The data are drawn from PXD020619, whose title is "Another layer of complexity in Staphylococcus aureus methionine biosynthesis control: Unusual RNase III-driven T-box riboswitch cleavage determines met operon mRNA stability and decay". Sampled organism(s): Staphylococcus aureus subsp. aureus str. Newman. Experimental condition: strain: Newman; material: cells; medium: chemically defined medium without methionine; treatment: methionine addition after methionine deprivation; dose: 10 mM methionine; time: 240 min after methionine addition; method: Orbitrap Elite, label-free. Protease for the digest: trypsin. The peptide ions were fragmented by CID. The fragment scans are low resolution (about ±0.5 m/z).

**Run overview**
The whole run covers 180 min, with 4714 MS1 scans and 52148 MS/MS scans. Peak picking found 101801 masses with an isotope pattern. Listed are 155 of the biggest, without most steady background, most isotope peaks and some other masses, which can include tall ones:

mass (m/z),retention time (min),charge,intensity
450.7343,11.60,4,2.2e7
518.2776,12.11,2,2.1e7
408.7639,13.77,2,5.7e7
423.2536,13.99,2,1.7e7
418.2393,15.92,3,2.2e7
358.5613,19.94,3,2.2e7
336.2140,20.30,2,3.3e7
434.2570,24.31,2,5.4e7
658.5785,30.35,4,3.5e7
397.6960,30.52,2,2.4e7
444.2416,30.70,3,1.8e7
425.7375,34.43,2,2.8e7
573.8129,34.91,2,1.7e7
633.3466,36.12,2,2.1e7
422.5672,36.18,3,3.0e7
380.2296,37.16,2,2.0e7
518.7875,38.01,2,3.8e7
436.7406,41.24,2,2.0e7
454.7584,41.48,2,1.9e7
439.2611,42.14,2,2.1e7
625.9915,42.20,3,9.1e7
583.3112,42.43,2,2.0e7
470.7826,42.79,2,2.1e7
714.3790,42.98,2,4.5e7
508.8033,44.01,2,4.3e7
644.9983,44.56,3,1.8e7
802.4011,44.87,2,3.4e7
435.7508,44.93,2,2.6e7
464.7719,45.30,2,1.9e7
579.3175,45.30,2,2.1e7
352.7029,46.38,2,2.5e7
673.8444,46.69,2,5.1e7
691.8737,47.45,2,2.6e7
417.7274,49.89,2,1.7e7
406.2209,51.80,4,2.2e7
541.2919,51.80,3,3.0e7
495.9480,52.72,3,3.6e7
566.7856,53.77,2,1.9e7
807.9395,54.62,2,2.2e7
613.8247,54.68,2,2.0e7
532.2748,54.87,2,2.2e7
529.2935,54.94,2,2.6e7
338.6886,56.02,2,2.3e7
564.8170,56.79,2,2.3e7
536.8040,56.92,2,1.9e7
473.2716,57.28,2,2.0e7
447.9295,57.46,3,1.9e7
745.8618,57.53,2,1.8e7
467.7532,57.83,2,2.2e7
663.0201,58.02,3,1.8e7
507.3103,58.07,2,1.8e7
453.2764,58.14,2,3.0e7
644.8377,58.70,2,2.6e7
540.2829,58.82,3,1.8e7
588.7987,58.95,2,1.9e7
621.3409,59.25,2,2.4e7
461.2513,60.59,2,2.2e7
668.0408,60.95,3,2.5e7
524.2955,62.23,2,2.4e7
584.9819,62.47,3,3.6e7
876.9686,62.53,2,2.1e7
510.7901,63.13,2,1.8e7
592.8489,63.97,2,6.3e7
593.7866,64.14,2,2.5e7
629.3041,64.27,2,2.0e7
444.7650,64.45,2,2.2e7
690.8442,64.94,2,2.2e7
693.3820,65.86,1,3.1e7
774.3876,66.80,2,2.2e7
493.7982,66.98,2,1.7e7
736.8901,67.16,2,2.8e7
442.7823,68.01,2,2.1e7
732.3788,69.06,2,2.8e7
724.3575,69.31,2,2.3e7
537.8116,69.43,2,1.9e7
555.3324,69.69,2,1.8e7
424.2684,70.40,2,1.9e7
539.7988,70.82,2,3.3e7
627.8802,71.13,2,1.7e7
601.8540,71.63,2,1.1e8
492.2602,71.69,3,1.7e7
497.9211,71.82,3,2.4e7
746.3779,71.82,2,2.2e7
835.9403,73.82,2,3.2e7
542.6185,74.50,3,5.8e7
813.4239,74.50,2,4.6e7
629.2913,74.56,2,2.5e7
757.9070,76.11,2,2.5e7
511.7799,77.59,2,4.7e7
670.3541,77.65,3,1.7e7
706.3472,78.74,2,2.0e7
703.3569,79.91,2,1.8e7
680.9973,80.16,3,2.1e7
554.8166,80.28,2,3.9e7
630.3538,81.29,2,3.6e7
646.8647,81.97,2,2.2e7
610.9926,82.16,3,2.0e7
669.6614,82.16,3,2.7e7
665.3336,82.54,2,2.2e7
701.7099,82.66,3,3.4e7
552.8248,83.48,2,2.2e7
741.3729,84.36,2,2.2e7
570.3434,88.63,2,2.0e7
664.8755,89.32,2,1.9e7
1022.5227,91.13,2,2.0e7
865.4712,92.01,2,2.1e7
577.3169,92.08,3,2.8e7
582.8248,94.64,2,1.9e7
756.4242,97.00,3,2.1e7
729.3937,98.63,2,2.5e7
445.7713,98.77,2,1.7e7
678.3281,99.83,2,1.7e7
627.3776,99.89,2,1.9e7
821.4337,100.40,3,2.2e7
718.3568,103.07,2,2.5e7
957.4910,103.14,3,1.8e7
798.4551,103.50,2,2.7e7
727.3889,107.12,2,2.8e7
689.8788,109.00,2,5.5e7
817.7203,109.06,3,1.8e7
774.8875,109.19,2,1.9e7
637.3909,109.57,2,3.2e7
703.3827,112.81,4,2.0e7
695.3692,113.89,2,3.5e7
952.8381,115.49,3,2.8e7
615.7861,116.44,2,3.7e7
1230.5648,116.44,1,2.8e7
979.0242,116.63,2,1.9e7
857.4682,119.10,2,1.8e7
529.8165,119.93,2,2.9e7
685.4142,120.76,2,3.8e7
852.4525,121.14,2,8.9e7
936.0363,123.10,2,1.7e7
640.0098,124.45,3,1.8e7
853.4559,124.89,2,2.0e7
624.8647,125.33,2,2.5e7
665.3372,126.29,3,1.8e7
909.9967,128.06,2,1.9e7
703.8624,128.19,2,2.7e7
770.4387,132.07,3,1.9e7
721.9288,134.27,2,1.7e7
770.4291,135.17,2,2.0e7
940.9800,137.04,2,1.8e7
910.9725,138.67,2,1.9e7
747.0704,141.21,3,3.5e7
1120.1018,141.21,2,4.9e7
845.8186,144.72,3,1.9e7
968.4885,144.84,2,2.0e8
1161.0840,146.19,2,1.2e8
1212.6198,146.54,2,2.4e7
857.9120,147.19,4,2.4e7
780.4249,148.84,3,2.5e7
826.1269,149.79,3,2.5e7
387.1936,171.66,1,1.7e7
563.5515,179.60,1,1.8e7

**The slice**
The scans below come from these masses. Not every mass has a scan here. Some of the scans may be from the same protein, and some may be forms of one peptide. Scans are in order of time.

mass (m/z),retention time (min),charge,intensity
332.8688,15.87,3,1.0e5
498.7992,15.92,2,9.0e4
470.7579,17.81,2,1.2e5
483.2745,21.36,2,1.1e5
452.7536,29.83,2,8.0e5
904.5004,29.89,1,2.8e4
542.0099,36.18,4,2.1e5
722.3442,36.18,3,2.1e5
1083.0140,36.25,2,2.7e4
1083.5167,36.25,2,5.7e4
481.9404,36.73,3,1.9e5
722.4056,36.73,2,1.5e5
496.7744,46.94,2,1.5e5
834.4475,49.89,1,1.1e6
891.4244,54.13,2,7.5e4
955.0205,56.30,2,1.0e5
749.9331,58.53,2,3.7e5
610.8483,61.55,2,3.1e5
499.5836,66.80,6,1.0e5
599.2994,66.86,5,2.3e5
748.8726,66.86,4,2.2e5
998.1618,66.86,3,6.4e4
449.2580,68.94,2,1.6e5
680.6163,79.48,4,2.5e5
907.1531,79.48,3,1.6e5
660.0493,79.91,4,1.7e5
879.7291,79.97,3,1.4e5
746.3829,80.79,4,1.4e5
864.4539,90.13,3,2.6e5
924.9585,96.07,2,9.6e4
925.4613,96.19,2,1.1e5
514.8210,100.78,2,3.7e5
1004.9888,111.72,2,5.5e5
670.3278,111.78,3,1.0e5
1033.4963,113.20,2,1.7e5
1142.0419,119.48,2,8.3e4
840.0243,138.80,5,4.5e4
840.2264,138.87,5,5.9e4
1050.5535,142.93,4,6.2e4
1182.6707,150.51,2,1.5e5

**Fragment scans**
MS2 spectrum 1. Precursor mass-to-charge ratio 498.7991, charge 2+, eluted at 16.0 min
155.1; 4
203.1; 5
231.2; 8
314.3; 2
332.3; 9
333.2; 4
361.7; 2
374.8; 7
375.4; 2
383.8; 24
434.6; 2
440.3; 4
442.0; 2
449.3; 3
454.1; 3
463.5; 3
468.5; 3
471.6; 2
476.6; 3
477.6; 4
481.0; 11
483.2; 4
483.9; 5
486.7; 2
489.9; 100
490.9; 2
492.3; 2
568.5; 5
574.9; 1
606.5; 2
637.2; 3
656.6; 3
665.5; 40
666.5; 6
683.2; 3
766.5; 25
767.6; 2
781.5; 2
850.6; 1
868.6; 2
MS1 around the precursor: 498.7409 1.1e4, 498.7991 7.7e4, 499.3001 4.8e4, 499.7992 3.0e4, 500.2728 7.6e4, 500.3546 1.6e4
Annotation: 203.1 a2+, 231.2 b2+, 314.3 b3-H2O+, 332.3 b3+, 383.8 y7++, 449.3 y8++, 489.9 p-H2O++, 568.5 y5+, 665.5 y6+, 666.5 y6+ 13C, 766.5 y7+, 767.6 y7+ 13C, 850.6 b8+
Peptide matches:
- VMTPPPVKK [95%]
From: Methionyl-tRNA formyltransferase (fmt, A6QGB6)

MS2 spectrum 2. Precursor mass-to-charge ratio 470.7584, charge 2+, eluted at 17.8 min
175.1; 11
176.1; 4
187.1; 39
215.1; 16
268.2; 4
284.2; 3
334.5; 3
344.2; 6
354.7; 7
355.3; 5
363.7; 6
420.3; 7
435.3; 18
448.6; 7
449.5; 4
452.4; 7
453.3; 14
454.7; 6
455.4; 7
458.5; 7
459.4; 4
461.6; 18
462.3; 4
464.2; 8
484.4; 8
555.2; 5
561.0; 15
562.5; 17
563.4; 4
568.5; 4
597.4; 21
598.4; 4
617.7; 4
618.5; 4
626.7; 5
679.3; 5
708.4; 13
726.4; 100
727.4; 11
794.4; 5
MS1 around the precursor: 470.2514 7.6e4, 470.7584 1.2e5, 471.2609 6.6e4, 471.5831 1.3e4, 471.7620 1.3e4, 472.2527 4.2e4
Annotation: 187.1 a2+, 215.1 b2+, 284.2 y2+, 344.2 b3+, 363.7 y6++, 420.3 y7++, 461.6 p-H2O++, 484.4 y4+, 597.4 y5+, 598.4 y5+ 13C, 708.4 y6-H2O+, 726.4 y6+, 727.4 y6+ 13C, 794.4 b7+
Peptide matches:
- TIEIEAHK [99%]
From: Riboflavin synthase (ribB, A0A0H3KH68)

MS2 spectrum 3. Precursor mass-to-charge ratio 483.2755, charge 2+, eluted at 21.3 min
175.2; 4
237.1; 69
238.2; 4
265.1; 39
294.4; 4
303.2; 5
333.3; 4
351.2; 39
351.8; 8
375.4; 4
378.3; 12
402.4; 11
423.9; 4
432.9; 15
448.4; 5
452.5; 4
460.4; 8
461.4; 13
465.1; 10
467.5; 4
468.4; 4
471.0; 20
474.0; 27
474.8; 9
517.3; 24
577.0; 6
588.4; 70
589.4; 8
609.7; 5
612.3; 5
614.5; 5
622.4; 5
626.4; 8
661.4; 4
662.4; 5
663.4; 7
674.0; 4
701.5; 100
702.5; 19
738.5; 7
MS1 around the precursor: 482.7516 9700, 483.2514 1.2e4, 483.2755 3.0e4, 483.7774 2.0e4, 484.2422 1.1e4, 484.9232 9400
Annotation: 175.2 y1+, 237.1 a2+, 265.1 b2+, 303.2 y2+, 351.2 y6++, 378.3 b3+, 402.4 y3+, 432.9 y7++, 474.0 p-H2O++, 517.3 y4+, 588.4 y5+, 589.4 y5+ 13C, 663.4 b6+, 701.5 y6+, 702.5 y6+ 13C
Peptide matches:
- TYLADVKR [99%]
From: Riboflavin synthase (ribB, A0A0H3KH68)

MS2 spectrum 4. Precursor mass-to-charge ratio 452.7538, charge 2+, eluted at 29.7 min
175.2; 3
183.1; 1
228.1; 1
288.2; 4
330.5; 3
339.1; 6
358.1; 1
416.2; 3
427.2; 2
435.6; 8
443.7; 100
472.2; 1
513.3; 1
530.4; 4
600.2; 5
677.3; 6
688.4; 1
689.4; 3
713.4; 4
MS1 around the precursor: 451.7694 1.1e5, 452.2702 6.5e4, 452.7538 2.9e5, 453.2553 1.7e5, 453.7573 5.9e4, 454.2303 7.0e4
Annotation: 175.2 y1+, 228.1 b2+, 288.2 y2+, 339.1 y5++, 416.2 y3+, 443.7 p-H2O++, 530.4 y4+, 600.2 b5-NH3+, 677.3 y5+, 713.4 b6-NH3+
Peptide matches:
- QVFNQIR [95%]
From: Methionyl-tRNA formyltransferase (fmt, A6QGB6)

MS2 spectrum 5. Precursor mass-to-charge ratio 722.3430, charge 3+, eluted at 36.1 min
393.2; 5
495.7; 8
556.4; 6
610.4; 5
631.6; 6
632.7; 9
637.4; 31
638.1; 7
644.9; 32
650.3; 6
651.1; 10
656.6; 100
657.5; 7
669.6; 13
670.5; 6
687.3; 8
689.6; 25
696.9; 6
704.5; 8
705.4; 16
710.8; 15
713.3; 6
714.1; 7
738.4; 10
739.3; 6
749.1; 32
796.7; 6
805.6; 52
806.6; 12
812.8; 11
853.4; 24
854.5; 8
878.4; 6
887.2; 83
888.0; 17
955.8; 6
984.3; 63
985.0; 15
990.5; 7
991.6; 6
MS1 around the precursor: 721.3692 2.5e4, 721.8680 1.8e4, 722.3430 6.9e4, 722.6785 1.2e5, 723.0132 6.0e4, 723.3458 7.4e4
Annotation: 393.2 b4+, 495.7 y8++, 556.4 b5+, 610.4 y5+, 637.4 y15+++, 656.6 y16+++ or b11++, 669.6 b6+, 670.5 b6+ 13C, 689.6 y17+++, 705.4 y11++ or b12-H2O++, 738.4 y6+, 739.3 y6+ 13C, 749.1 y12++, 805.6 y13++, 853.4 y7+, 854.5 y7+ 13C, 887.2 y14++, 955.8 y15++, 984.3 y16++, 990.5 y8+
Peptide matches:
- VVGHYISQQYHDQFNSSR [99%]
From: Uncharacterized protein (NWMN_1237, A0A0H3K7W8)

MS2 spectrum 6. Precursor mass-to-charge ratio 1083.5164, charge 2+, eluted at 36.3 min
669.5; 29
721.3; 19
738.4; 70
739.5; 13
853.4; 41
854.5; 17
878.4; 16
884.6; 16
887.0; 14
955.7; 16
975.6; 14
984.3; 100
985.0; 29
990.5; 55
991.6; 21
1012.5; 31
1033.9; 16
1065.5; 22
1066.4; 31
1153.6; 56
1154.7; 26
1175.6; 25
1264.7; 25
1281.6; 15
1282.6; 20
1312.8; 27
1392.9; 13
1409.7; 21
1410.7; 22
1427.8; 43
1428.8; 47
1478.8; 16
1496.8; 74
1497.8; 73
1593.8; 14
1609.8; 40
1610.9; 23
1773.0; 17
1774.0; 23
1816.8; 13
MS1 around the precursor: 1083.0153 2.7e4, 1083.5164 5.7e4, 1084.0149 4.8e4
Annotation: 669.5 b6+, 721.3 y6-NH3+, 738.4 y6+, 739.5 y6+ 13C, 853.4 y7+, 854.5 y7+ 13C, 884.6 b8+, 887.0 y14++, 955.7 y15++, 984.3 y16++, 990.5 y8+, 991.6 y8+ 13C, 1012.5 b9+, 1153.6 y9+, 1154.7 y9+ 13C, 1175.6 b10+, 1264.7 y10-NH3+, 1281.6 y10+, 1312.8 b11+, 1409.7 y11+, 1410.7 b12-NH3+, 1427.8 b12+, 1428.8 b12+ 13C, 1496.8 y12+, 1497.8 y12+ 13C, 1609.8 y13+, 1610.9 y13+ 13C, 1773.0 y14+, 1774.0 y14+ 13C, 1816.8 b15+
Peptide matches:
- VVGHYISQQYHDQFNSSR selected as M+1 [99%]
From: Uncharacterized protein (NWMN_1237, A0A0H3K7W8)

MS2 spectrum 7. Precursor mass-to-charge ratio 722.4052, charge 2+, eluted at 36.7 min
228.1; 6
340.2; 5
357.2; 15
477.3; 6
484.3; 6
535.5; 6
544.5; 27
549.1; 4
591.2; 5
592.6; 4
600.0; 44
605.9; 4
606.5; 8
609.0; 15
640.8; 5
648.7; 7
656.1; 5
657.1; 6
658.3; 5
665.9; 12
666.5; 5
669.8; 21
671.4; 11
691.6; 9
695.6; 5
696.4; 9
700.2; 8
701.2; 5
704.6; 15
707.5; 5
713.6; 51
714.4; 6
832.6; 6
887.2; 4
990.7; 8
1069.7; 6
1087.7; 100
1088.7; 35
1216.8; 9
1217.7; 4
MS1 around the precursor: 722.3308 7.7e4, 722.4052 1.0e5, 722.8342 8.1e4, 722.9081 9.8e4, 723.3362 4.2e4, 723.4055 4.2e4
Annotation: 228.1 b2+, 340.2 b3-NH3+, 357.2 b3+, 477.3 y4+, 535.5 y10-H2O++, 544.5 y10++, 600.0 y11-H2O++, 606.5 y5+, 609.0 y11++, 665.9 y12++, 707.5 b7-H2O+, 713.6 p-H2O++, 832.6 y7+, 990.7 y9+, 1069.7 y10-H2O+, 1087.7 y10+, 1088.7 y10+ 13C, 1216.8 y11+, 1217.7 y11+ 13C
Peptide matches:
- INEPGTIIETTKK [99%]
From: Methionyl-tRNA formyltransferase (fmt, A6QGB6)

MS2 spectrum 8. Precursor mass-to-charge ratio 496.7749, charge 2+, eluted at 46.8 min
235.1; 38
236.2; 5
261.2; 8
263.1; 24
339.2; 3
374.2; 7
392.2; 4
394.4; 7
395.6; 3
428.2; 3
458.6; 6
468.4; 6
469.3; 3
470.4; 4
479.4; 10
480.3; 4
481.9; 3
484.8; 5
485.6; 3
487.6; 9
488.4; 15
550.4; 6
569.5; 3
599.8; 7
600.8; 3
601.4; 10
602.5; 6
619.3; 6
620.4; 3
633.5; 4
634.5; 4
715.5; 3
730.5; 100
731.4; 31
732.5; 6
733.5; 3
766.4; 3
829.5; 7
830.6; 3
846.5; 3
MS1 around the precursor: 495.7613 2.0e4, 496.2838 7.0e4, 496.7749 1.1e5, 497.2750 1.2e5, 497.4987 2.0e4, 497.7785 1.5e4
Annotation: 235.1 a2+, 261.2 y2+, 263.1 b2+, 392.2 b3+, 470.4 y4-NH3+, 487.6 p-H2O++, 601.4 y5+, 619.3 b5+, 620.4 b5+ 13C, 715.5 b6-NH3+, 730.5 y6+, 731.4 y6+ 13C, 846.5 b7+
Peptide matches:
- YVENILNK [99%]
From: Riboflavin synthase (ribB, A0A0H3KH68)

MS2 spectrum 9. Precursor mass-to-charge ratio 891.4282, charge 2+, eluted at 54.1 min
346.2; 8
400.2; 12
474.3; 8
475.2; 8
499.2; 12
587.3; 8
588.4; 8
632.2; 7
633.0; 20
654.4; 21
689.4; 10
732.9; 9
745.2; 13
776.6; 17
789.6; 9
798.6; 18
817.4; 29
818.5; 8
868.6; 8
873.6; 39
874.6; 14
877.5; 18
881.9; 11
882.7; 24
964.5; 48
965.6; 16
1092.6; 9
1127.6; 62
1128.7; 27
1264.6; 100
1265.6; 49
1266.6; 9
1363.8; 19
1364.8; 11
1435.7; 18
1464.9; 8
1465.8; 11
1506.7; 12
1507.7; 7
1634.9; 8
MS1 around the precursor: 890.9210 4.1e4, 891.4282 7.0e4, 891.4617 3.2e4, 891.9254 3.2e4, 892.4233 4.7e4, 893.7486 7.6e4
Annotation: 400.2 b4-H2O+, 499.2 b5-H2O+, 689.4 b7+ or y6+, 817.4 y7+, 882.7 p-H2O++, 964.5 y8+, 965.6 y8+ 13C, 1364.8 y12+, 1465.8 y13+
Peptide matches:
- DNSTVTAEFKNVDDVK [90%]
- NAMTVHYSGMTLEAQK selected as M+1 [5%]
More than one peptide fits the precursor and some of the fragments.
From: SEM (sem, Q9EZM7)

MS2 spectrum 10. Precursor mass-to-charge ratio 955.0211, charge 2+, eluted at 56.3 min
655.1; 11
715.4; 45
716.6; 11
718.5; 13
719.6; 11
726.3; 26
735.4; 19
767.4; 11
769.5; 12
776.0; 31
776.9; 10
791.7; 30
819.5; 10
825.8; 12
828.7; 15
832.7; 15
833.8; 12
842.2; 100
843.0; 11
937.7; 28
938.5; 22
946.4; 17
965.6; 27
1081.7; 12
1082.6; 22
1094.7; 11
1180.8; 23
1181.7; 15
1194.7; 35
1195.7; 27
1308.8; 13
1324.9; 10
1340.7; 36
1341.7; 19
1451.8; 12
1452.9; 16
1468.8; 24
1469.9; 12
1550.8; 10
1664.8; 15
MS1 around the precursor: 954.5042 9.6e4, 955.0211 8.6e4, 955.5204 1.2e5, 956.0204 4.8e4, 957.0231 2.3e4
Annotation: 655.1 b11++, 715.4 y6+, 716.6 y6+ 13C, 776.0 b13++, 791.7 y13++, 842.2 y14++, 946.4 p-H2O++, 965.6 y8+, 1081.7 b9+, 1180.8 y10+, 1181.7 y10+ 13C, 1194.7 b10+, 1195.7 b10+ 13C, 1308.8 b11+, 1340.7 y11+, 1341.7 y11+ 13C, 1451.8 y12-NH3+, 1468.8 y12+, 1469.9 y12+ 13C, 1550.8 b13+
Peptide matches:
- IITIQC(+57.02)SQHINNQLVK [99%]
From: Riboflavin synthase (ribB, A0A0H3KH68)

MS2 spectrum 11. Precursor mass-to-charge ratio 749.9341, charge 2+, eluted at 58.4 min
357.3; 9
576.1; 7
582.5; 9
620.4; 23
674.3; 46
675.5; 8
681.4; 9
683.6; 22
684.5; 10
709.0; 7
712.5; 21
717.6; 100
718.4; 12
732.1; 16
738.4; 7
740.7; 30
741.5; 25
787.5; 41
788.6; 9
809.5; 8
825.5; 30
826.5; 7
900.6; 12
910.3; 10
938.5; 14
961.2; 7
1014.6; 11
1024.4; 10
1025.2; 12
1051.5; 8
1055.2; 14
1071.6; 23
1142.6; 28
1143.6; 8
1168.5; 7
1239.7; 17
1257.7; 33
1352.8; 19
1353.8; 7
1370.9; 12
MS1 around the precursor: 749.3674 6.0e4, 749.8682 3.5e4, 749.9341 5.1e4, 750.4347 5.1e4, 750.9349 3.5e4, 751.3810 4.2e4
Annotation: 357.3 b3+, 620.4 b12++ or y12-H2O++, 674.3 y6+, 675.5 y6+ 13C, 712.5 b7+, 740.7 p-H2O++, 787.5 y7+, 788.6 y7+ 13C, 825.5 b8+, 826.5 b8+ 13C, 900.6 y8+, 1014.6 y9+, 1071.6 y10+, 1142.6 y11+, 1143.6 y11+ 13C, 1168.5 b11+, 1239.7 b12+, 1257.7 y12+, 1352.8 b13+, 1370.9 y13+
Peptide matches:
- KLDAGNIISQQAIK [99%]
From: Methionyl-tRNA formyltransferase (fmt, A6QGB6)

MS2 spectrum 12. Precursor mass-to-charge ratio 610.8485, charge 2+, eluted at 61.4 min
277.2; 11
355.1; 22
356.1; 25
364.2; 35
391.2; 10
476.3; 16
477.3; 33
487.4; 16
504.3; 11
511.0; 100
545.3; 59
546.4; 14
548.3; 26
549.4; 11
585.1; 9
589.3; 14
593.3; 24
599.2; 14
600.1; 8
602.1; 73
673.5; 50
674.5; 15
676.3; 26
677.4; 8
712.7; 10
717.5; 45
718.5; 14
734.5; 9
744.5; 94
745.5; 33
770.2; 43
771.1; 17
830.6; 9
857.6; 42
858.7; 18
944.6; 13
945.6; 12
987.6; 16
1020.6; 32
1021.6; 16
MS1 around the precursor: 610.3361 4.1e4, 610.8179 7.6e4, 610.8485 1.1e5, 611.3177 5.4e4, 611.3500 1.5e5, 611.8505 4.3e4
Annotation: 364.2 b3+, 477.3 b4+, 511.0 y9++, 545.3 y5+, 546.4 y5+ 13C, 548.3 b5+, 549.4 b5+ 13C, 602.1 p-H2O++, 673.5 y6+, 674.5 y6+ 13C, 676.3 b6+, 677.4 b6+ 13C, 744.5 y7+, 745.5 y7+ 13C, 857.6 y8+, 858.7 y8+ 13C, 987.6 b9+, 1020.6 y9+, 1021.6 y9+ 13C
Peptide matches:
- SLYIAQPTISK [99%]
From: Transcriptional regulator LysR family protein (NWMN_2441, A0A0H3KAH7)

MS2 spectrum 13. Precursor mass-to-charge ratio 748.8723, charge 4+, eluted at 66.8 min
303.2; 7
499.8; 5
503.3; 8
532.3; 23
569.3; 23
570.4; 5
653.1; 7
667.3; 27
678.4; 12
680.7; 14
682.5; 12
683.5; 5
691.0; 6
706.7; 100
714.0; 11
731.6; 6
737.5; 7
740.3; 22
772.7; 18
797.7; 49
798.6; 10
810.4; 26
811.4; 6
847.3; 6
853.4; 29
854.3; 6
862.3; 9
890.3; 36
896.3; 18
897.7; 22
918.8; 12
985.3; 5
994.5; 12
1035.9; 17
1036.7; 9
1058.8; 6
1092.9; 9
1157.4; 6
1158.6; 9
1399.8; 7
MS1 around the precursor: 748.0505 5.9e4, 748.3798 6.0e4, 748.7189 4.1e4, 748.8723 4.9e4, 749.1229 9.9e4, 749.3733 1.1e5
Annotation: 303.2 y2+, 499.8 y12+++, 532.3 y13+++, 569.3 y4+, 570.4 y4+ 13C, 653.1 b17+++, 667.3 y16+++, 678.4 b6+, 680.7 y11++, 682.5 y5+, 683.5 y5+ 13C, 772.7 y19+++, 797.7 y13++, 810.4 y6+, 811.4 y6+ 13C, 862.3 y14++, 897.7 b23+++, 918.8 y15++, 994.5 b9+, 1035.9 b18++, 1036.7 y8+, 1399.8 b12+
Peptide matches:
- GLHQEISNDYLEPHHDALIQLHEQR [99%]
From: Inositol-1-monophosphatase family protein (NWMN_0973, A0A0H3K837)

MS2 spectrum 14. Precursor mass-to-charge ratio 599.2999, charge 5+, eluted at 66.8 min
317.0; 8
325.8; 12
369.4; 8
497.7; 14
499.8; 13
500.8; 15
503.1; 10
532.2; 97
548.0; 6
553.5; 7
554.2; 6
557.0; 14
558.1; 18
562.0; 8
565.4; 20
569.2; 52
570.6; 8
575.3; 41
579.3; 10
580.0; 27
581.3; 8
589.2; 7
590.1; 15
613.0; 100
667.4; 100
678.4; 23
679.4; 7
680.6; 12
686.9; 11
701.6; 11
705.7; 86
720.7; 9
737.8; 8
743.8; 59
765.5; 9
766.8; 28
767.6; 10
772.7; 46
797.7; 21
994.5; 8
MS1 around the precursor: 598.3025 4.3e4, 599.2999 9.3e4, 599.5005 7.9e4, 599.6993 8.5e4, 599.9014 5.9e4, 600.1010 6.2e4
The same neutral mass as scan 13, at another charge and at about the same time. Shared peaks include that scan's b9+, y4+, y11++, y12+++, y13++, y13+++, y16+++ and y19+++.
Annotation: 497.7 b9++, 499.8 y12+++, 532.2 y13+++, 554.2 y9++, 565.4 b5+, 569.2 y4+, 575.3 y14+++, 579.3 b10++, 613.0 y15+++, 667.4 y16+++, 678.4 b6+, 679.4 b6+ 13C, 680.6 y11++, 705.7 y17+++, 743.8 y18+++, 765.5 b7+, 772.7 y19+++, 797.7 y13++, 994.5 b9+
Peptide matches:
- GLHQEISNDYLEPHHDALIQLHEQR [99%]
From: Inositol-1-monophosphatase family protein (NWMN_0973, A0A0H3K837)

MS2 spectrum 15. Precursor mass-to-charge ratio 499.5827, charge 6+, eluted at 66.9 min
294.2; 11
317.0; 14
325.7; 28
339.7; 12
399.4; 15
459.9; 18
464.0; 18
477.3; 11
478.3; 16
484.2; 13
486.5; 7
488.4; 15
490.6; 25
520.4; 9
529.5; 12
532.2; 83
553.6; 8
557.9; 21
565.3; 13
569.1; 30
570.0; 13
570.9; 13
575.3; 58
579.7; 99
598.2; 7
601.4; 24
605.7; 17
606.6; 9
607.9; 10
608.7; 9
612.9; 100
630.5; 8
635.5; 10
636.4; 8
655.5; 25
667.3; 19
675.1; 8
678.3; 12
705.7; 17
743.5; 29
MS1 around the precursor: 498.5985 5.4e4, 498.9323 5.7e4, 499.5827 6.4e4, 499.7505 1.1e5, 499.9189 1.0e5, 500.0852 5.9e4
Same neutral mass as scan 14, in a different charge state and at about the same time. The peaks in common include that scan's b5+, b6+, b10++, y13+++, y14+++ and y15+++.
Annotation: 339.7 b6++, 532.2 y13+++, 565.3 b5+, 575.3 y14+++, 579.7 b10++, 612.9 y15+++, 678.3 b6+
Peptide matches:
- GLHQEISNDYLEPHHDALIQLHEQR [90%]
From: Inositol-1-monophosphatase family protein (NWMN_0973, A0A0H3K837)

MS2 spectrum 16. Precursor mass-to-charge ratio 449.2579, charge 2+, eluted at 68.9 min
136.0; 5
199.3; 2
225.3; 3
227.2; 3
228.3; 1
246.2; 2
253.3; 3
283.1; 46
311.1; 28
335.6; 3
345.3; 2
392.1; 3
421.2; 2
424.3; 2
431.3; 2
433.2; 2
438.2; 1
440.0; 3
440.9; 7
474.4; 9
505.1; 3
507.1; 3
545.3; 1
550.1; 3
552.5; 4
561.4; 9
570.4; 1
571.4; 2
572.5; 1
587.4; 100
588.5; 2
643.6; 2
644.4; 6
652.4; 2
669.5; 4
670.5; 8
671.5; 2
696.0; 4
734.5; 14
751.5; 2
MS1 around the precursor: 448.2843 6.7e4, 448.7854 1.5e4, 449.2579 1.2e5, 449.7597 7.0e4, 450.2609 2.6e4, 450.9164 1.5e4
Annotation: 246.2 y2+, 283.1 a2+, 311.1 b2+, 345.3 y3+, 474.4 y4+, 587.4 y5+, 588.5 y5+ 13C, 652.4 b5+, 734.5 y6+, 751.5 b6+
Peptide matches:
- YFIEVVK [99%]
From: Transcriptional regulator LysR family protein (NWMN_2441, A0A0H3KAH7)

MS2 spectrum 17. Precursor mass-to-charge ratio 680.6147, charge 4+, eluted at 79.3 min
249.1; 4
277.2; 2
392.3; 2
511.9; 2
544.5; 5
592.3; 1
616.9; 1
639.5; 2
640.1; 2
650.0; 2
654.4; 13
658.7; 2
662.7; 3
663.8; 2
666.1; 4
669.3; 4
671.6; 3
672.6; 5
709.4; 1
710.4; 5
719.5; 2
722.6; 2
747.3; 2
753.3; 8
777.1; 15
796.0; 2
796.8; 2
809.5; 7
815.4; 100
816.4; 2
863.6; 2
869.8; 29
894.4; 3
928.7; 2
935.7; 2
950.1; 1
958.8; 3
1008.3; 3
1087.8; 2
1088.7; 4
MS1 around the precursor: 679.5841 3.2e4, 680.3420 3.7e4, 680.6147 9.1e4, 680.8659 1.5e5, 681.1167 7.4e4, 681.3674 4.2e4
Relative to scan 7, the neutral mass is about 1275.63 Da heavier. Shared peaks include scan 7's y10+, y10++ and y12++.
Annotation: 249.1 a2+, 277.2 b2+, 544.5 y10++, 666.1 y12++, 672.6 y18+++, 710.4 y19+++, 753.3 y20+++, 777.1 y21+++, 815.4 y22+++, 869.8 y23+++, 958.8 y17++, 1008.3 y18++, 1087.8 y10+
Peptide matches:
- IYDAELVETNKINEPGTIIETTKK [99%]
From: Methionyl-tRNA formyltransferase (fmt, A6QGB6)

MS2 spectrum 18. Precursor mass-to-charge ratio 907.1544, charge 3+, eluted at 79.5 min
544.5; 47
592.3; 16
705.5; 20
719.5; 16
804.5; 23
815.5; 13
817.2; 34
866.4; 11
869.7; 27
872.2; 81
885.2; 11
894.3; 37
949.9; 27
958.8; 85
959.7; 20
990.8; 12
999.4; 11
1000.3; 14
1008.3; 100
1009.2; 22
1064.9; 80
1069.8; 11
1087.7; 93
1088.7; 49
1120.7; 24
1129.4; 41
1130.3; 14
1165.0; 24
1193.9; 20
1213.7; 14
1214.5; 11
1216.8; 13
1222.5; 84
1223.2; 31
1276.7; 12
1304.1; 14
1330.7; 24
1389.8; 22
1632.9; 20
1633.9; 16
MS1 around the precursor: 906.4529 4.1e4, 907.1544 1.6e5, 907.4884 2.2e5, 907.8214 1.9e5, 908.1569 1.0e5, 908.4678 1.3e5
The same neutral mass as scan 17, at another charge and at about the same time. Recurring here: that scan's y10+, y10++, y17++, y18++ and y23+++.
Annotation: 544.5 y10++, 592.3 b5+, 705.5 b6+, 719.5 y6+, 804.5 b7+, 815.5 y22+++ or y7-NH3+, 817.2 b14++, 869.7 y23+++, 885.2 b16-H2O++ or y16-H2O++, 894.3 y16++ or b16++, 958.8 y17++, 990.8 y9+, 999.4 y18-H2O++, 1008.3 y18++, 1064.9 y19++, 1069.8 y10-H2O+, 1087.7 y10+, 1088.7 y10+ 13C, 1129.4 y20++, 1165.0 y21++, 1216.8 y11+, 1222.5 y22++, 1223.2 b22++, 1276.7 b11+, 1304.1 y23++, 1330.7 y12+, 1389.8 b12+, 1632.9 b14+, 1633.9 b14+ 13C
Peptide matches:
- IYDAELVETNKINEPGTIIETTKK [99%]
From: Methionyl-tRNA formyltransferase (fmt, A6QGB6)

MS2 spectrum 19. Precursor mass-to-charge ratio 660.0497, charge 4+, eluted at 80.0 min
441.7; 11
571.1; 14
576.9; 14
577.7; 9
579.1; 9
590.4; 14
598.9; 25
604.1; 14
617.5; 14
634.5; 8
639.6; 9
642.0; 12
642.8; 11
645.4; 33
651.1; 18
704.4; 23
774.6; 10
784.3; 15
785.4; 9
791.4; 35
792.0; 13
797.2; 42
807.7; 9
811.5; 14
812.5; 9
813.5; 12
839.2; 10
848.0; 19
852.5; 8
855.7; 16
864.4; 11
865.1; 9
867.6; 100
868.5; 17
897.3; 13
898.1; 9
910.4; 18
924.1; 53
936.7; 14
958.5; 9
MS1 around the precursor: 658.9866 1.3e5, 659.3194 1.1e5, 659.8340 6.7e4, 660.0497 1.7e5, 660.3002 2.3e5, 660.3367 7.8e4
Annotation: 590.4 y5+, 645.4 b16+++, 704.4 y6+, 791.4 y7+, 797.2 y20+++, 811.5 b6+, 812.5 b6+ 13C, 864.4 y15++, 867.6 b14++, 910.4 b7+, 924.1 b15++
Peptide matches:
- TFYHFDVPDEHDTEISNSNIEK [90%]
From: Uncharacterized protein (NWMN_1237, A0A0H3K7W8)

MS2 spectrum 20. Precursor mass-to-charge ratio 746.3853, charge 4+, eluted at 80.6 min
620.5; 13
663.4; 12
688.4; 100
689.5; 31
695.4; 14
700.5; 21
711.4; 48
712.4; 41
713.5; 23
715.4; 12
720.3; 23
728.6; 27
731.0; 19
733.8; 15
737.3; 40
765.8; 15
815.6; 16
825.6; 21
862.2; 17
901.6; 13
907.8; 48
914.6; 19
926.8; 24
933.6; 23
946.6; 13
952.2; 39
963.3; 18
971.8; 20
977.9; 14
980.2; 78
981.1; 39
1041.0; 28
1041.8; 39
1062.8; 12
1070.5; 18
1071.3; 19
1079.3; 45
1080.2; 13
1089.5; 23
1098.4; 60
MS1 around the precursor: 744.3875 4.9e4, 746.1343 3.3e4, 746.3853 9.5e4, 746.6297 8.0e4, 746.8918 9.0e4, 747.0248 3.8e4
Annotation: 620.5 b12++, 688.4 y6+, 689.5 y6+ 13C, 815.6 y14++, 825.6 b8+, 862.2 b16++ or b24+++, 907.8 y16++ or b25+++, 926.8 b17++, 952.2 y26+++, 971.8 y17++, 1041.0 b19++, 1079.3 y19++, 1098.4 b20++
Peptide matches:
- KLDAGNIISQQAIKIEENDNVGTMHDK selected as M+1 [70%]
- KLDAGNIISQQAIKIEEN(+0.98)DNVGTMHDK [15%]
- KLDAGNIISQQAIKIEENDN(+0.98)VGTMHDK [10%]
The 1 Da shift has two readings: isotope or deamidation.
From: Methionyl-tRNA formyltransferase (fmt, A6QGB6)

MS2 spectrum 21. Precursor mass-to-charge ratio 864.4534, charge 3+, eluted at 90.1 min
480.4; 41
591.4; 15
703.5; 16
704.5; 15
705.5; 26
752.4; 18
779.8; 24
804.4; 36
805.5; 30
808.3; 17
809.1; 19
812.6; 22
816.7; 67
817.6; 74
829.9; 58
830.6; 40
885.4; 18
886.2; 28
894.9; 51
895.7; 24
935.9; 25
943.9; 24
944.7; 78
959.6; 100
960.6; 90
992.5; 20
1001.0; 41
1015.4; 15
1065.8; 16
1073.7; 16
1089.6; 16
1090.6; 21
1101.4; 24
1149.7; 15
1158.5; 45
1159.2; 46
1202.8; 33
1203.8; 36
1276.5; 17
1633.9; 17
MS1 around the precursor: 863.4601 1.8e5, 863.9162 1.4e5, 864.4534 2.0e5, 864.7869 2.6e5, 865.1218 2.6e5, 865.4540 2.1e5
Compared with scan 17, the neutral mass is about 128.09 Da lighter. Shifted by that mass, divided by the ion's charge: that scan's y10+ to 959.6 (y9+ here), y10++ to 480.4 (y9++ here), y17++ to 894.9 (y16++ here), y18++ to 943.9 (y17++ here).
Annotation: 480.4 y9++, 591.4 y5+, 704.5 y6+, 705.5 b6+, 752.4 b13++, 779.8 y14++, 804.4 b7+, 805.5 y7+, 816.7 b14++, 829.9 y15++, 894.9 y16++, 943.9 y17++, 944.7 b17++, 959.6 y9+, 1001.0 b18++ or y18++, 1158.5 y21++, 1202.8 y11+
Peptide matches:
- IYDAELVETNKINEPGTIIETTK [99%]
From: Methionyl-tRNA formyltransferase (fmt, A6QGB6)

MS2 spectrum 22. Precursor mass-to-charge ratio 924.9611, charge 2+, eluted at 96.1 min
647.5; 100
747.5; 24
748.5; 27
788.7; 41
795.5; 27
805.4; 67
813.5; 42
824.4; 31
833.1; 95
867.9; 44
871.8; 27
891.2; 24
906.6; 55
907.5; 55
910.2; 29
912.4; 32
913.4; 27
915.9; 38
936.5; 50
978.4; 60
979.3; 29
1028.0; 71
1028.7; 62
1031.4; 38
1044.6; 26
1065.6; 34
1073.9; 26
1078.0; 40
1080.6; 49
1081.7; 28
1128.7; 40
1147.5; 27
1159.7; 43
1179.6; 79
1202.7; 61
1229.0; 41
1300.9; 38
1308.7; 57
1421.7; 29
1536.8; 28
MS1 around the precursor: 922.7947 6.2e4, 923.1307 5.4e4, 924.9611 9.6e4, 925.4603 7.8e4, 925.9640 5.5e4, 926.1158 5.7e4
Annotation: 647.5 y5+, 748.5 y6+, 805.4 y7+, 833.1 y14++, 915.9 p-H2O++, 936.5 y8+, 1044.6 b9+, 1065.6 y9+, 1179.6 y10+, 1202.7 b11+, 1308.7 y11+, 1421.7 y12+, 1536.8 y13+
Peptide matches:
- AIKDIENEMGTPLFDR [99%]
From: Transcriptional regulator LysR family protein (NWMN_2441, A0A0H3KAH7)

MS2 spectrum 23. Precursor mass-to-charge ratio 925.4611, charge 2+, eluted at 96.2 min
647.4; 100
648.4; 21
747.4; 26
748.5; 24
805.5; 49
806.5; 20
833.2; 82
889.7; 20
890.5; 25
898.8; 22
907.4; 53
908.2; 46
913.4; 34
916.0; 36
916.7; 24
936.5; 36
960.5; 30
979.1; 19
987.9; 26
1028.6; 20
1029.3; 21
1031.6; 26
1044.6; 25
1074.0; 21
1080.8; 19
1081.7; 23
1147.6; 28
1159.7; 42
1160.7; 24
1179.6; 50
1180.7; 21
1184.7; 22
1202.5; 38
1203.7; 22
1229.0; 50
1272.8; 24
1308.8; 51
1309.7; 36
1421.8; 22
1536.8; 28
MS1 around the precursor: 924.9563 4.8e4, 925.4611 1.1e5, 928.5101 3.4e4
Annotation: 647.4 y5+, 648.4 y5+ 13C, 748.5 y6+, 805.5 y7+, 806.5 y7+ 13C, 833.2 y14++, 889.7 y15++, 913.4 b8+, 916.0 p-H2O++, 936.5 y8+, 1044.6 b9+, 1179.6 y10+, 1180.7 y10+ 13C, 1184.7 b11-H2O+, 1308.8 y11+, 1309.7 y11+ 13C, 1421.8 y12+, 1536.8 y13+
Peptide matches:
- AIKDIENEMGTPLFDR selected as M+1 [99%]
From: Transcriptional regulator LysR family protein (NWMN_2441, A0A0H3KAH7)

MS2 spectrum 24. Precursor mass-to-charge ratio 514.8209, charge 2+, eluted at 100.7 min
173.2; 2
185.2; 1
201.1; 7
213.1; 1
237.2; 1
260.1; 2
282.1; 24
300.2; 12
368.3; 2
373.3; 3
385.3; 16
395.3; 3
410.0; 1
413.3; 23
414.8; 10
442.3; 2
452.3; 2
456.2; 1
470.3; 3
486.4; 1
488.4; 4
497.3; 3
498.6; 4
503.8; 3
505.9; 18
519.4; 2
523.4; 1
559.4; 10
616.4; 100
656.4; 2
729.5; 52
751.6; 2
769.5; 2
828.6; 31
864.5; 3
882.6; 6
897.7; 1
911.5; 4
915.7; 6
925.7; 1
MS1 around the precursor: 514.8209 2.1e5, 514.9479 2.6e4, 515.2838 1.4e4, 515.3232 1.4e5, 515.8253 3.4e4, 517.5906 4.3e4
Annotation: 173.2 a2+, 201.1 b2+, 282.1 b3-H2O+, 300.2 b3+, 373.3 y3+, 385.3 a4+, 395.3 b4-H2O+, 413.3 b4+, 414.8 y8++, 452.3 b5-H2O+, 488.4 y4+, 505.9 p-H2O++, 523.4 b6-H2O+, 559.4 y5+, 616.4 y6+, 656.4 b7+, 729.5 y7+, 769.5 b8+, 828.6 y8+, 864.5 b9-H2O+, 882.6 b9+, 915.7 y9+
Peptide matches:
- LSVLGADLLK [99%]
From: Methionyl-tRNA formyltransferase (fmt, A6QGB6)

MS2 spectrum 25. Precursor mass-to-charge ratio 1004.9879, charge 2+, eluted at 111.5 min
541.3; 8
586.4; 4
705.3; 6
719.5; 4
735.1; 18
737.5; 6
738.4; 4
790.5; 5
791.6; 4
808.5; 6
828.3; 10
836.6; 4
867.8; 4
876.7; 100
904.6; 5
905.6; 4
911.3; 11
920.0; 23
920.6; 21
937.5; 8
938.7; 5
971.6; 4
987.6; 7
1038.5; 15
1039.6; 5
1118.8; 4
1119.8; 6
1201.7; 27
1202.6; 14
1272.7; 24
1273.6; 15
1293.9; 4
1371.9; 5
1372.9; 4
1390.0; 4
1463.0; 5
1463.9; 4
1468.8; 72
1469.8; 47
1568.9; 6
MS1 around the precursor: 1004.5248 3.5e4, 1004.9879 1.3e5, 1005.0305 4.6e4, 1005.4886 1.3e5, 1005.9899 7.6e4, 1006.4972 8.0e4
Annotation: 541.3 b5+, 705.3 y6+, 719.5 b7-H2O+, 735.1 y13++, 737.5 b7+, 790.5 b8-H2O+, 808.5 b8+, 828.3 y14++, 836.6 y7+, 876.7 y15++, 911.3 y16-H2O++, 920.0 y16++, 937.5 y8+, 938.7 y8+ 13C, 971.6 b9+, 1038.5 y9+, 1039.6 y9+ 13C, 1201.7 y10+, 1202.6 y10+ 13C, 1272.7 y11+, 1273.6 y11+ 13C, 1468.8 y13+, 1469.8 y13+ 13C
Peptide matches:
- GLSPWPVAYTTMDDTNLK [99%]
From: Methionyl-tRNA formyltransferase (fmt, A6QGB6)

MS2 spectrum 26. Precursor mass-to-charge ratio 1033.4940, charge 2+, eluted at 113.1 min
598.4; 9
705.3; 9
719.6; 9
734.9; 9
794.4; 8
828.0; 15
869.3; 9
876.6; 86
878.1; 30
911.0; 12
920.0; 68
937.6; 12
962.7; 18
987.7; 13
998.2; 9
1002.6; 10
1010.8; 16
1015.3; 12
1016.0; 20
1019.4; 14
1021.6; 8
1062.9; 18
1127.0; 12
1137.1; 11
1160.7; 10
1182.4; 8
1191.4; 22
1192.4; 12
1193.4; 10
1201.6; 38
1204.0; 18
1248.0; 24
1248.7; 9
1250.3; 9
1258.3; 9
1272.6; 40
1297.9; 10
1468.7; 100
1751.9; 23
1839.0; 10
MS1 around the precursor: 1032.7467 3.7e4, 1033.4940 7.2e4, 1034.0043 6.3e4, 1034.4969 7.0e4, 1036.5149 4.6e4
Annotation: 598.4 b5+, 705.3 y6+, 734.9 y13++, 794.4 b7+, 828.0 y14++, 876.6 y15++, 911.0 y16-H2O++, 920.0 y16++, 937.6 y8+, 1021.6 y9-NH3+, 1201.6 y10+, 1272.6 y11+, 1468.7 y13+, 1751.9 y15+, 1839.0 y16+
Peptide matches:
- (+57.02)-GLSPWPVAYTTMDDTNLK [35%]
From: Methionyl-tRNA formyltransferase (fmt, A6QGB6), if the peptide is right

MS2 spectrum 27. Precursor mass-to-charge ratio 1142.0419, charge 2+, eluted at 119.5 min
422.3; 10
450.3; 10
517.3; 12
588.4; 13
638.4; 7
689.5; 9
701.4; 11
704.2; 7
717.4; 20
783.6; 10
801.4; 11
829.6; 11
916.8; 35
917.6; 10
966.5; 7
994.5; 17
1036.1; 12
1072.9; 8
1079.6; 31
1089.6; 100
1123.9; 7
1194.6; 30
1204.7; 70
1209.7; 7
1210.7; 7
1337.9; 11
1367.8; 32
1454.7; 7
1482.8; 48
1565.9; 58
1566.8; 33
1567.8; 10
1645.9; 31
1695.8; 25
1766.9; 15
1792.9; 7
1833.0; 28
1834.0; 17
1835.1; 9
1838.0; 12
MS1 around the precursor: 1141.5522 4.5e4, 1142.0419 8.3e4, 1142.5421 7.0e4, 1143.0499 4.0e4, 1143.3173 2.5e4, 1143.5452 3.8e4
Annotation: 517.3 y5+, 588.4 y6+, 638.4 b5+, 701.4 y7+, 801.4 b6+, 829.6 y8+, 1036.1 y17++, 1079.6 b8+, 1089.6 y10+, 1194.6 b9+, 1204.7 y11+, 1367.8 y12+, 1454.7 b11+, 1482.8 y13+, 1645.9 y14+, 1695.8 b13+, 1766.9 b14+, 1792.9 y15+, 1838.0 b15+
Peptide matches:
- VIYDFYDYDPYQLAANNAK [90%]
From: Uncharacterized protein (NWMN_1237, A0A0H3K7W8)

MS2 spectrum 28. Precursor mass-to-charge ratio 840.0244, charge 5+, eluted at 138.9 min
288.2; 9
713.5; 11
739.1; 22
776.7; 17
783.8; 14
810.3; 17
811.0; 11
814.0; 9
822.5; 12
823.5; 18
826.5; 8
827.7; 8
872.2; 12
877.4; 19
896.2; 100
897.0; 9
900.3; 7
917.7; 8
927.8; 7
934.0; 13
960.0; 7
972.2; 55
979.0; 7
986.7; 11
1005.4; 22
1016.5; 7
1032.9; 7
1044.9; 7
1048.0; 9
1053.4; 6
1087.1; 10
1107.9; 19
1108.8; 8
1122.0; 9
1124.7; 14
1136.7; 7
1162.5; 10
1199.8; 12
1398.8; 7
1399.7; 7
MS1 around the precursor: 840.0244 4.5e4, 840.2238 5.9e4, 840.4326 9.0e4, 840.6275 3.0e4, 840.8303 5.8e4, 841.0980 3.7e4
Annotation: 288.2 y2+, 713.5 b6+, 739.1 y18+++, 776.7 y19+++, 810.3 y20+++, 826.5 b7+, 896.2 y23+++, 972.2 y25+++, 1048.0 y27+++, 1107.9 y18++, 1124.7 y29+++, 1199.8 y31+++, 1398.8 b12+
Peptide matches:
- TIEQQIINDEVDIGVTTLPVDHHIFDYTTLDKEDLR [90%]
From: Transcriptional regulator LysR family protein (NWMN_2441, A0A0H3KAH7)

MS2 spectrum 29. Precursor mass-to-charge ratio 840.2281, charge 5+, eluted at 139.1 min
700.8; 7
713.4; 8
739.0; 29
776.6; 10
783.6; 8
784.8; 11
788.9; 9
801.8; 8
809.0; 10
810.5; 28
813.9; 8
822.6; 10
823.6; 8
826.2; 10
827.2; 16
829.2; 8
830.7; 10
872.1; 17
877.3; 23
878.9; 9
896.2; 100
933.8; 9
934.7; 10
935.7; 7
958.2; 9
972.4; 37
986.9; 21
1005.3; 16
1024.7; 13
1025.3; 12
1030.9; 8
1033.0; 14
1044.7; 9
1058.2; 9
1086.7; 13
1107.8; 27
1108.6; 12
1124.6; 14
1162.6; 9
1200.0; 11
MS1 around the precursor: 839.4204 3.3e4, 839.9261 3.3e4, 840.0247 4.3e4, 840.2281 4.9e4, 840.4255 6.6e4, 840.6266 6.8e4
Annotation: 713.4 b6+, 896.2 y23+++, 1107.8 y18++
Peptide matches:
- TIEQQIINDEVDIGVTTLPVDHHIFDYTTLDKEDLR selected as M+1 [75%]
- IEQQIADIFSKYSYIC(+57.02)EKYEDSIAIEFEALLLNIK [5%]
More than one peptide fits the precursor and some of the fragments.
From: Transcriptional regulator LysR family protein (NWMN_2441, A0A0H3KAH7), if the peptide is right

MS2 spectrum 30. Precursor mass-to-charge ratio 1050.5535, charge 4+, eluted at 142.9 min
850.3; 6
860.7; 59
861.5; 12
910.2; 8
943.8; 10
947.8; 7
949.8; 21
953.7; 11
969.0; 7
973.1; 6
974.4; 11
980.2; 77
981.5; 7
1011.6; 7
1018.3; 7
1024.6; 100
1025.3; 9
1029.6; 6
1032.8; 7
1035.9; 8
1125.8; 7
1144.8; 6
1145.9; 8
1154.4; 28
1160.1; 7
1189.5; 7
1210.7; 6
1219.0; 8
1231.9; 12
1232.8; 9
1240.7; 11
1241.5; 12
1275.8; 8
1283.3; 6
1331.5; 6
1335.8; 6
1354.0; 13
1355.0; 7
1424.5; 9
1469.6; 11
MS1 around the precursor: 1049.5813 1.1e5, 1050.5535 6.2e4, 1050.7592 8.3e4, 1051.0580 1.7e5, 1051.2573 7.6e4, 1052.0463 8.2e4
Annotation: 860.7 y15++, 910.2 y16++, 949.8 y26+++, 953.7 y17++, 1035.9 y9+, 1125.8 y20++, 1154.4 y21++, 1219.0 y22++, 1231.9 b24-H2O++, 1240.7 b12+ or b24++, 1354.0 b13+, 1355.0 b13+ 13C
Peptide matches:
- LSVLGADLLKETLPSIIEGTNESVPQDDTQATFASNIRR [90%]
From: Methionyl-tRNA formyltransferase (fmt, A6QGB6)

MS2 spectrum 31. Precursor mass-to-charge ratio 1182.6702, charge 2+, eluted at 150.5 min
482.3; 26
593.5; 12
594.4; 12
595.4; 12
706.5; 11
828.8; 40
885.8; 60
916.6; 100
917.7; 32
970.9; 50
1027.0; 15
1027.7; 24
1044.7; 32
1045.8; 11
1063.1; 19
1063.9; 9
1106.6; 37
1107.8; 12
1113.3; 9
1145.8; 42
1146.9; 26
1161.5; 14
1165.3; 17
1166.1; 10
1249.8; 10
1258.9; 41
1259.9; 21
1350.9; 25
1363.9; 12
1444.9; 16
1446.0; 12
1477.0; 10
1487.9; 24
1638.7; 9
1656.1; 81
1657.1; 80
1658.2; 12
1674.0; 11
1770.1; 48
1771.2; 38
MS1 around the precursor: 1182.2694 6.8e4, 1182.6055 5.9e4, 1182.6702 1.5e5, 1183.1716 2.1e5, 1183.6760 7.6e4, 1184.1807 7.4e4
Annotation: 482.3 b5+, 593.5 y5+, 595.4 b6+, 706.5 y6+, 828.8 y14++, 885.8 y15++, 916.6 y8+, 917.7 y8+ 13C, 970.9 y17++, 1044.7 y9+, 1045.8 y9+ 13C, 1106.6 b10+, 1107.8 b10+ 13C, 1145.8 y10+, 1146.9 y10+ 13C, 1258.9 y11+, 1259.9 y11+ 13C, 1444.9 y12+, 1446.0 y12+ 13C, 1656.1 y14+, 1657.1 y14+ 13C, 1770.1 y15+, 1771.2 y15+ 13C
Peptide matches:
- (-17.03)-QSIIGINPNWLTKPILGEIFK [99%]
From: Inositol-1-monophosphatase family protein (NWMN_0973, A0A0H3K837)

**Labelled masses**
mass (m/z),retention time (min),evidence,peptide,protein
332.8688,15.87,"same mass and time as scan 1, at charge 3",VMTPPPVKK,fmt
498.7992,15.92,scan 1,VMTPPPVKK,fmt
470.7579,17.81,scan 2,TIEIEAHK,ribB
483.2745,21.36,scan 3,TYLADVKR,ribB
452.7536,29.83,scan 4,QVFNQIR,fmt
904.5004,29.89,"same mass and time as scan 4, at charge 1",QVFNQIR,fmt
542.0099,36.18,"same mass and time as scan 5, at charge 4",VVGHYISQQYHDQFNSSR,Uncharacterized protein (A0A0H3K7W8)
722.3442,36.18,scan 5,VVGHYISQQYHDQFNSSR,Uncharacterized protein (A0A0H3K7W8)
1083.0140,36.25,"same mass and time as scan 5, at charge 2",VVGHYISQQYHDQFNSSR,Uncharacterized protein (A0A0H3K7W8)
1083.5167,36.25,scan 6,VVGHYISQQYHDQFNSSR selected as M+1,Uncharacterized protein (A0A0H3K7W8)
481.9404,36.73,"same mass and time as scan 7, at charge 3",INEPGTIIETTKK,fmt
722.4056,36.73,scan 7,INEPGTIIETTKK,fmt
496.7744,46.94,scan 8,YVENILNK,ribB
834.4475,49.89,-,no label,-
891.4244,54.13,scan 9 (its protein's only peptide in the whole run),DNSTVTAEFKNVDDVK,sem (rests on one peptide)
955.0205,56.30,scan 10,IITIQC(+57.02)SQHINNQLVK,ribB
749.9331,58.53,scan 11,KLDAGNIISQQAIK,fmt
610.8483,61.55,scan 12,SLYIAQPTISK,Transcriptional regulator LysR family protein (A0A0H3KAH7)
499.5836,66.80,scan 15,GLHQEISNDYLEPHHDALIQLHEQR,Inositol-1-monophosphatase family protein (A0A0H3K837)
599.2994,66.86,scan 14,GLHQEISNDYLEPHHDALIQLHEQR,Inositol-1-monophosphatase family protein (A0A0H3K837)
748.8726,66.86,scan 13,GLHQEISNDYLEPHHDALIQLHEQR,Inositol-1-monophosphatase family protein (A0A0H3K837)
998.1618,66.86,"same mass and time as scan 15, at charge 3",GLHQEISNDYLEPHHDALIQLHEQR,Inositol-1-monophosphatase family protein (A0A0H3K837)
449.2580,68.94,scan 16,YFIEVVK,Transcriptional regulator LysR family protein (A0A0H3KAH7)
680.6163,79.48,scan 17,IYDAELVETNKINEPGTIIETTKK,fmt
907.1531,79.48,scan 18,IYDAELVETNKINEPGTIIETTKK,fmt
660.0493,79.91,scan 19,TFYHFDVPDEHDTEISNSNIEK,Uncharacterized protein (A0A0H3K7W8)
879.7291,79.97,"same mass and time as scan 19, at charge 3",TFYHFDVPDEHDTEISNSNIEK,Uncharacterized protein (A0A0H3K7W8)
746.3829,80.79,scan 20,KLDAGNIISQQAIKIEENDNVGTMHDK selected as M+1 (uncertain),fmt
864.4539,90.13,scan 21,IYDAELVETNKINEPGTIIETTK,fmt
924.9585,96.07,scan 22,AIKDIENEMGTPLFDR,Transcriptional regulator LysR family protein (A0A0H3KAH7)
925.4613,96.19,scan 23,AIKDIENEMGTPLFDR selected as M+1,Transcriptional regulator LysR family protein (A0A0H3KAH7)
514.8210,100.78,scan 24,LSVLGADLLK,fmt
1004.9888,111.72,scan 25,GLSPWPVAYTTMDDTNLK,fmt
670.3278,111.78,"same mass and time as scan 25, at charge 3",GLSPWPVAYTTMDDTNLK,fmt
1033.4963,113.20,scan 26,(+57.02)-GLSPWPVAYTTMDDTNLK (only a guess),"fmt, if the peptide is right"
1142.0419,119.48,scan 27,VIYDFYDYDPYQLAANNAK,Uncharacterized protein (A0A0H3K7W8)
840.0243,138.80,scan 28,TIEQQIINDEVDIGVTTLPVDHHIFDYTTLDKEDLR,Transcriptional regulator LysR family protein (A0A0H3KAH7)
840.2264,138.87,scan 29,TIEQQIINDEVDIGVTTLPVDHHIFDYTTLDKEDLR selected as M+1 (uncertain),"Transcriptional regulator LysR family protein (A0A0H3KAH7), if the peptide is right"
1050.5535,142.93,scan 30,LSVLGADLLKETLPSIIEGTNESVPQDDTQATFASNIRR,fmt
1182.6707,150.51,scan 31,(-17.03)-QSIIGINPNWLTKPILGEIFK,Inositol-1-monophosphatase family protein (A0A0H3K837)

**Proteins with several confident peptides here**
- Scans 1, 4, 7, 11, 17, 18, 20, 21, 24, 25 and 30: 10 peptides of Methionyl-tRNA formyltransferase (fmt, A6QGB6). These scans cover residues 42-50, 141-206 and 219-267 of its 311 residues. Scan 26 may belong here too.
- Scans 2, 3, 8 and 10: 4 peptides of Riboflavin synthase (ribB, A0A0H3KH68). These scans cover residues 23-30, 70-77, 119-134 and 188-195 of its 210 residues.
- Scans 5, 6, 19 and 27: 3 peptides of Uncharacterized protein (NWMN_1237, A0A0H3K7W8). These scans cover residues 135-174 and 189-207 of its 284 residues.
- Scans 12, 16, 22, 23 and 28: 4 peptides of Transcriptional regulator LysR family protein (NWMN_2441, A0A0H3KAH7). These scans cover residues 11-17, 27-53 and 134-169 of its 295 residues. Scan 29 may belong here too.
- Scans 13, 14, 15 and 31: 2 peptides of Inositol-1-monophosphatase family protein (NWMN_0973, A0A0H3K837). These scans cover residues 149-169 and 245-269 of its 275 residues.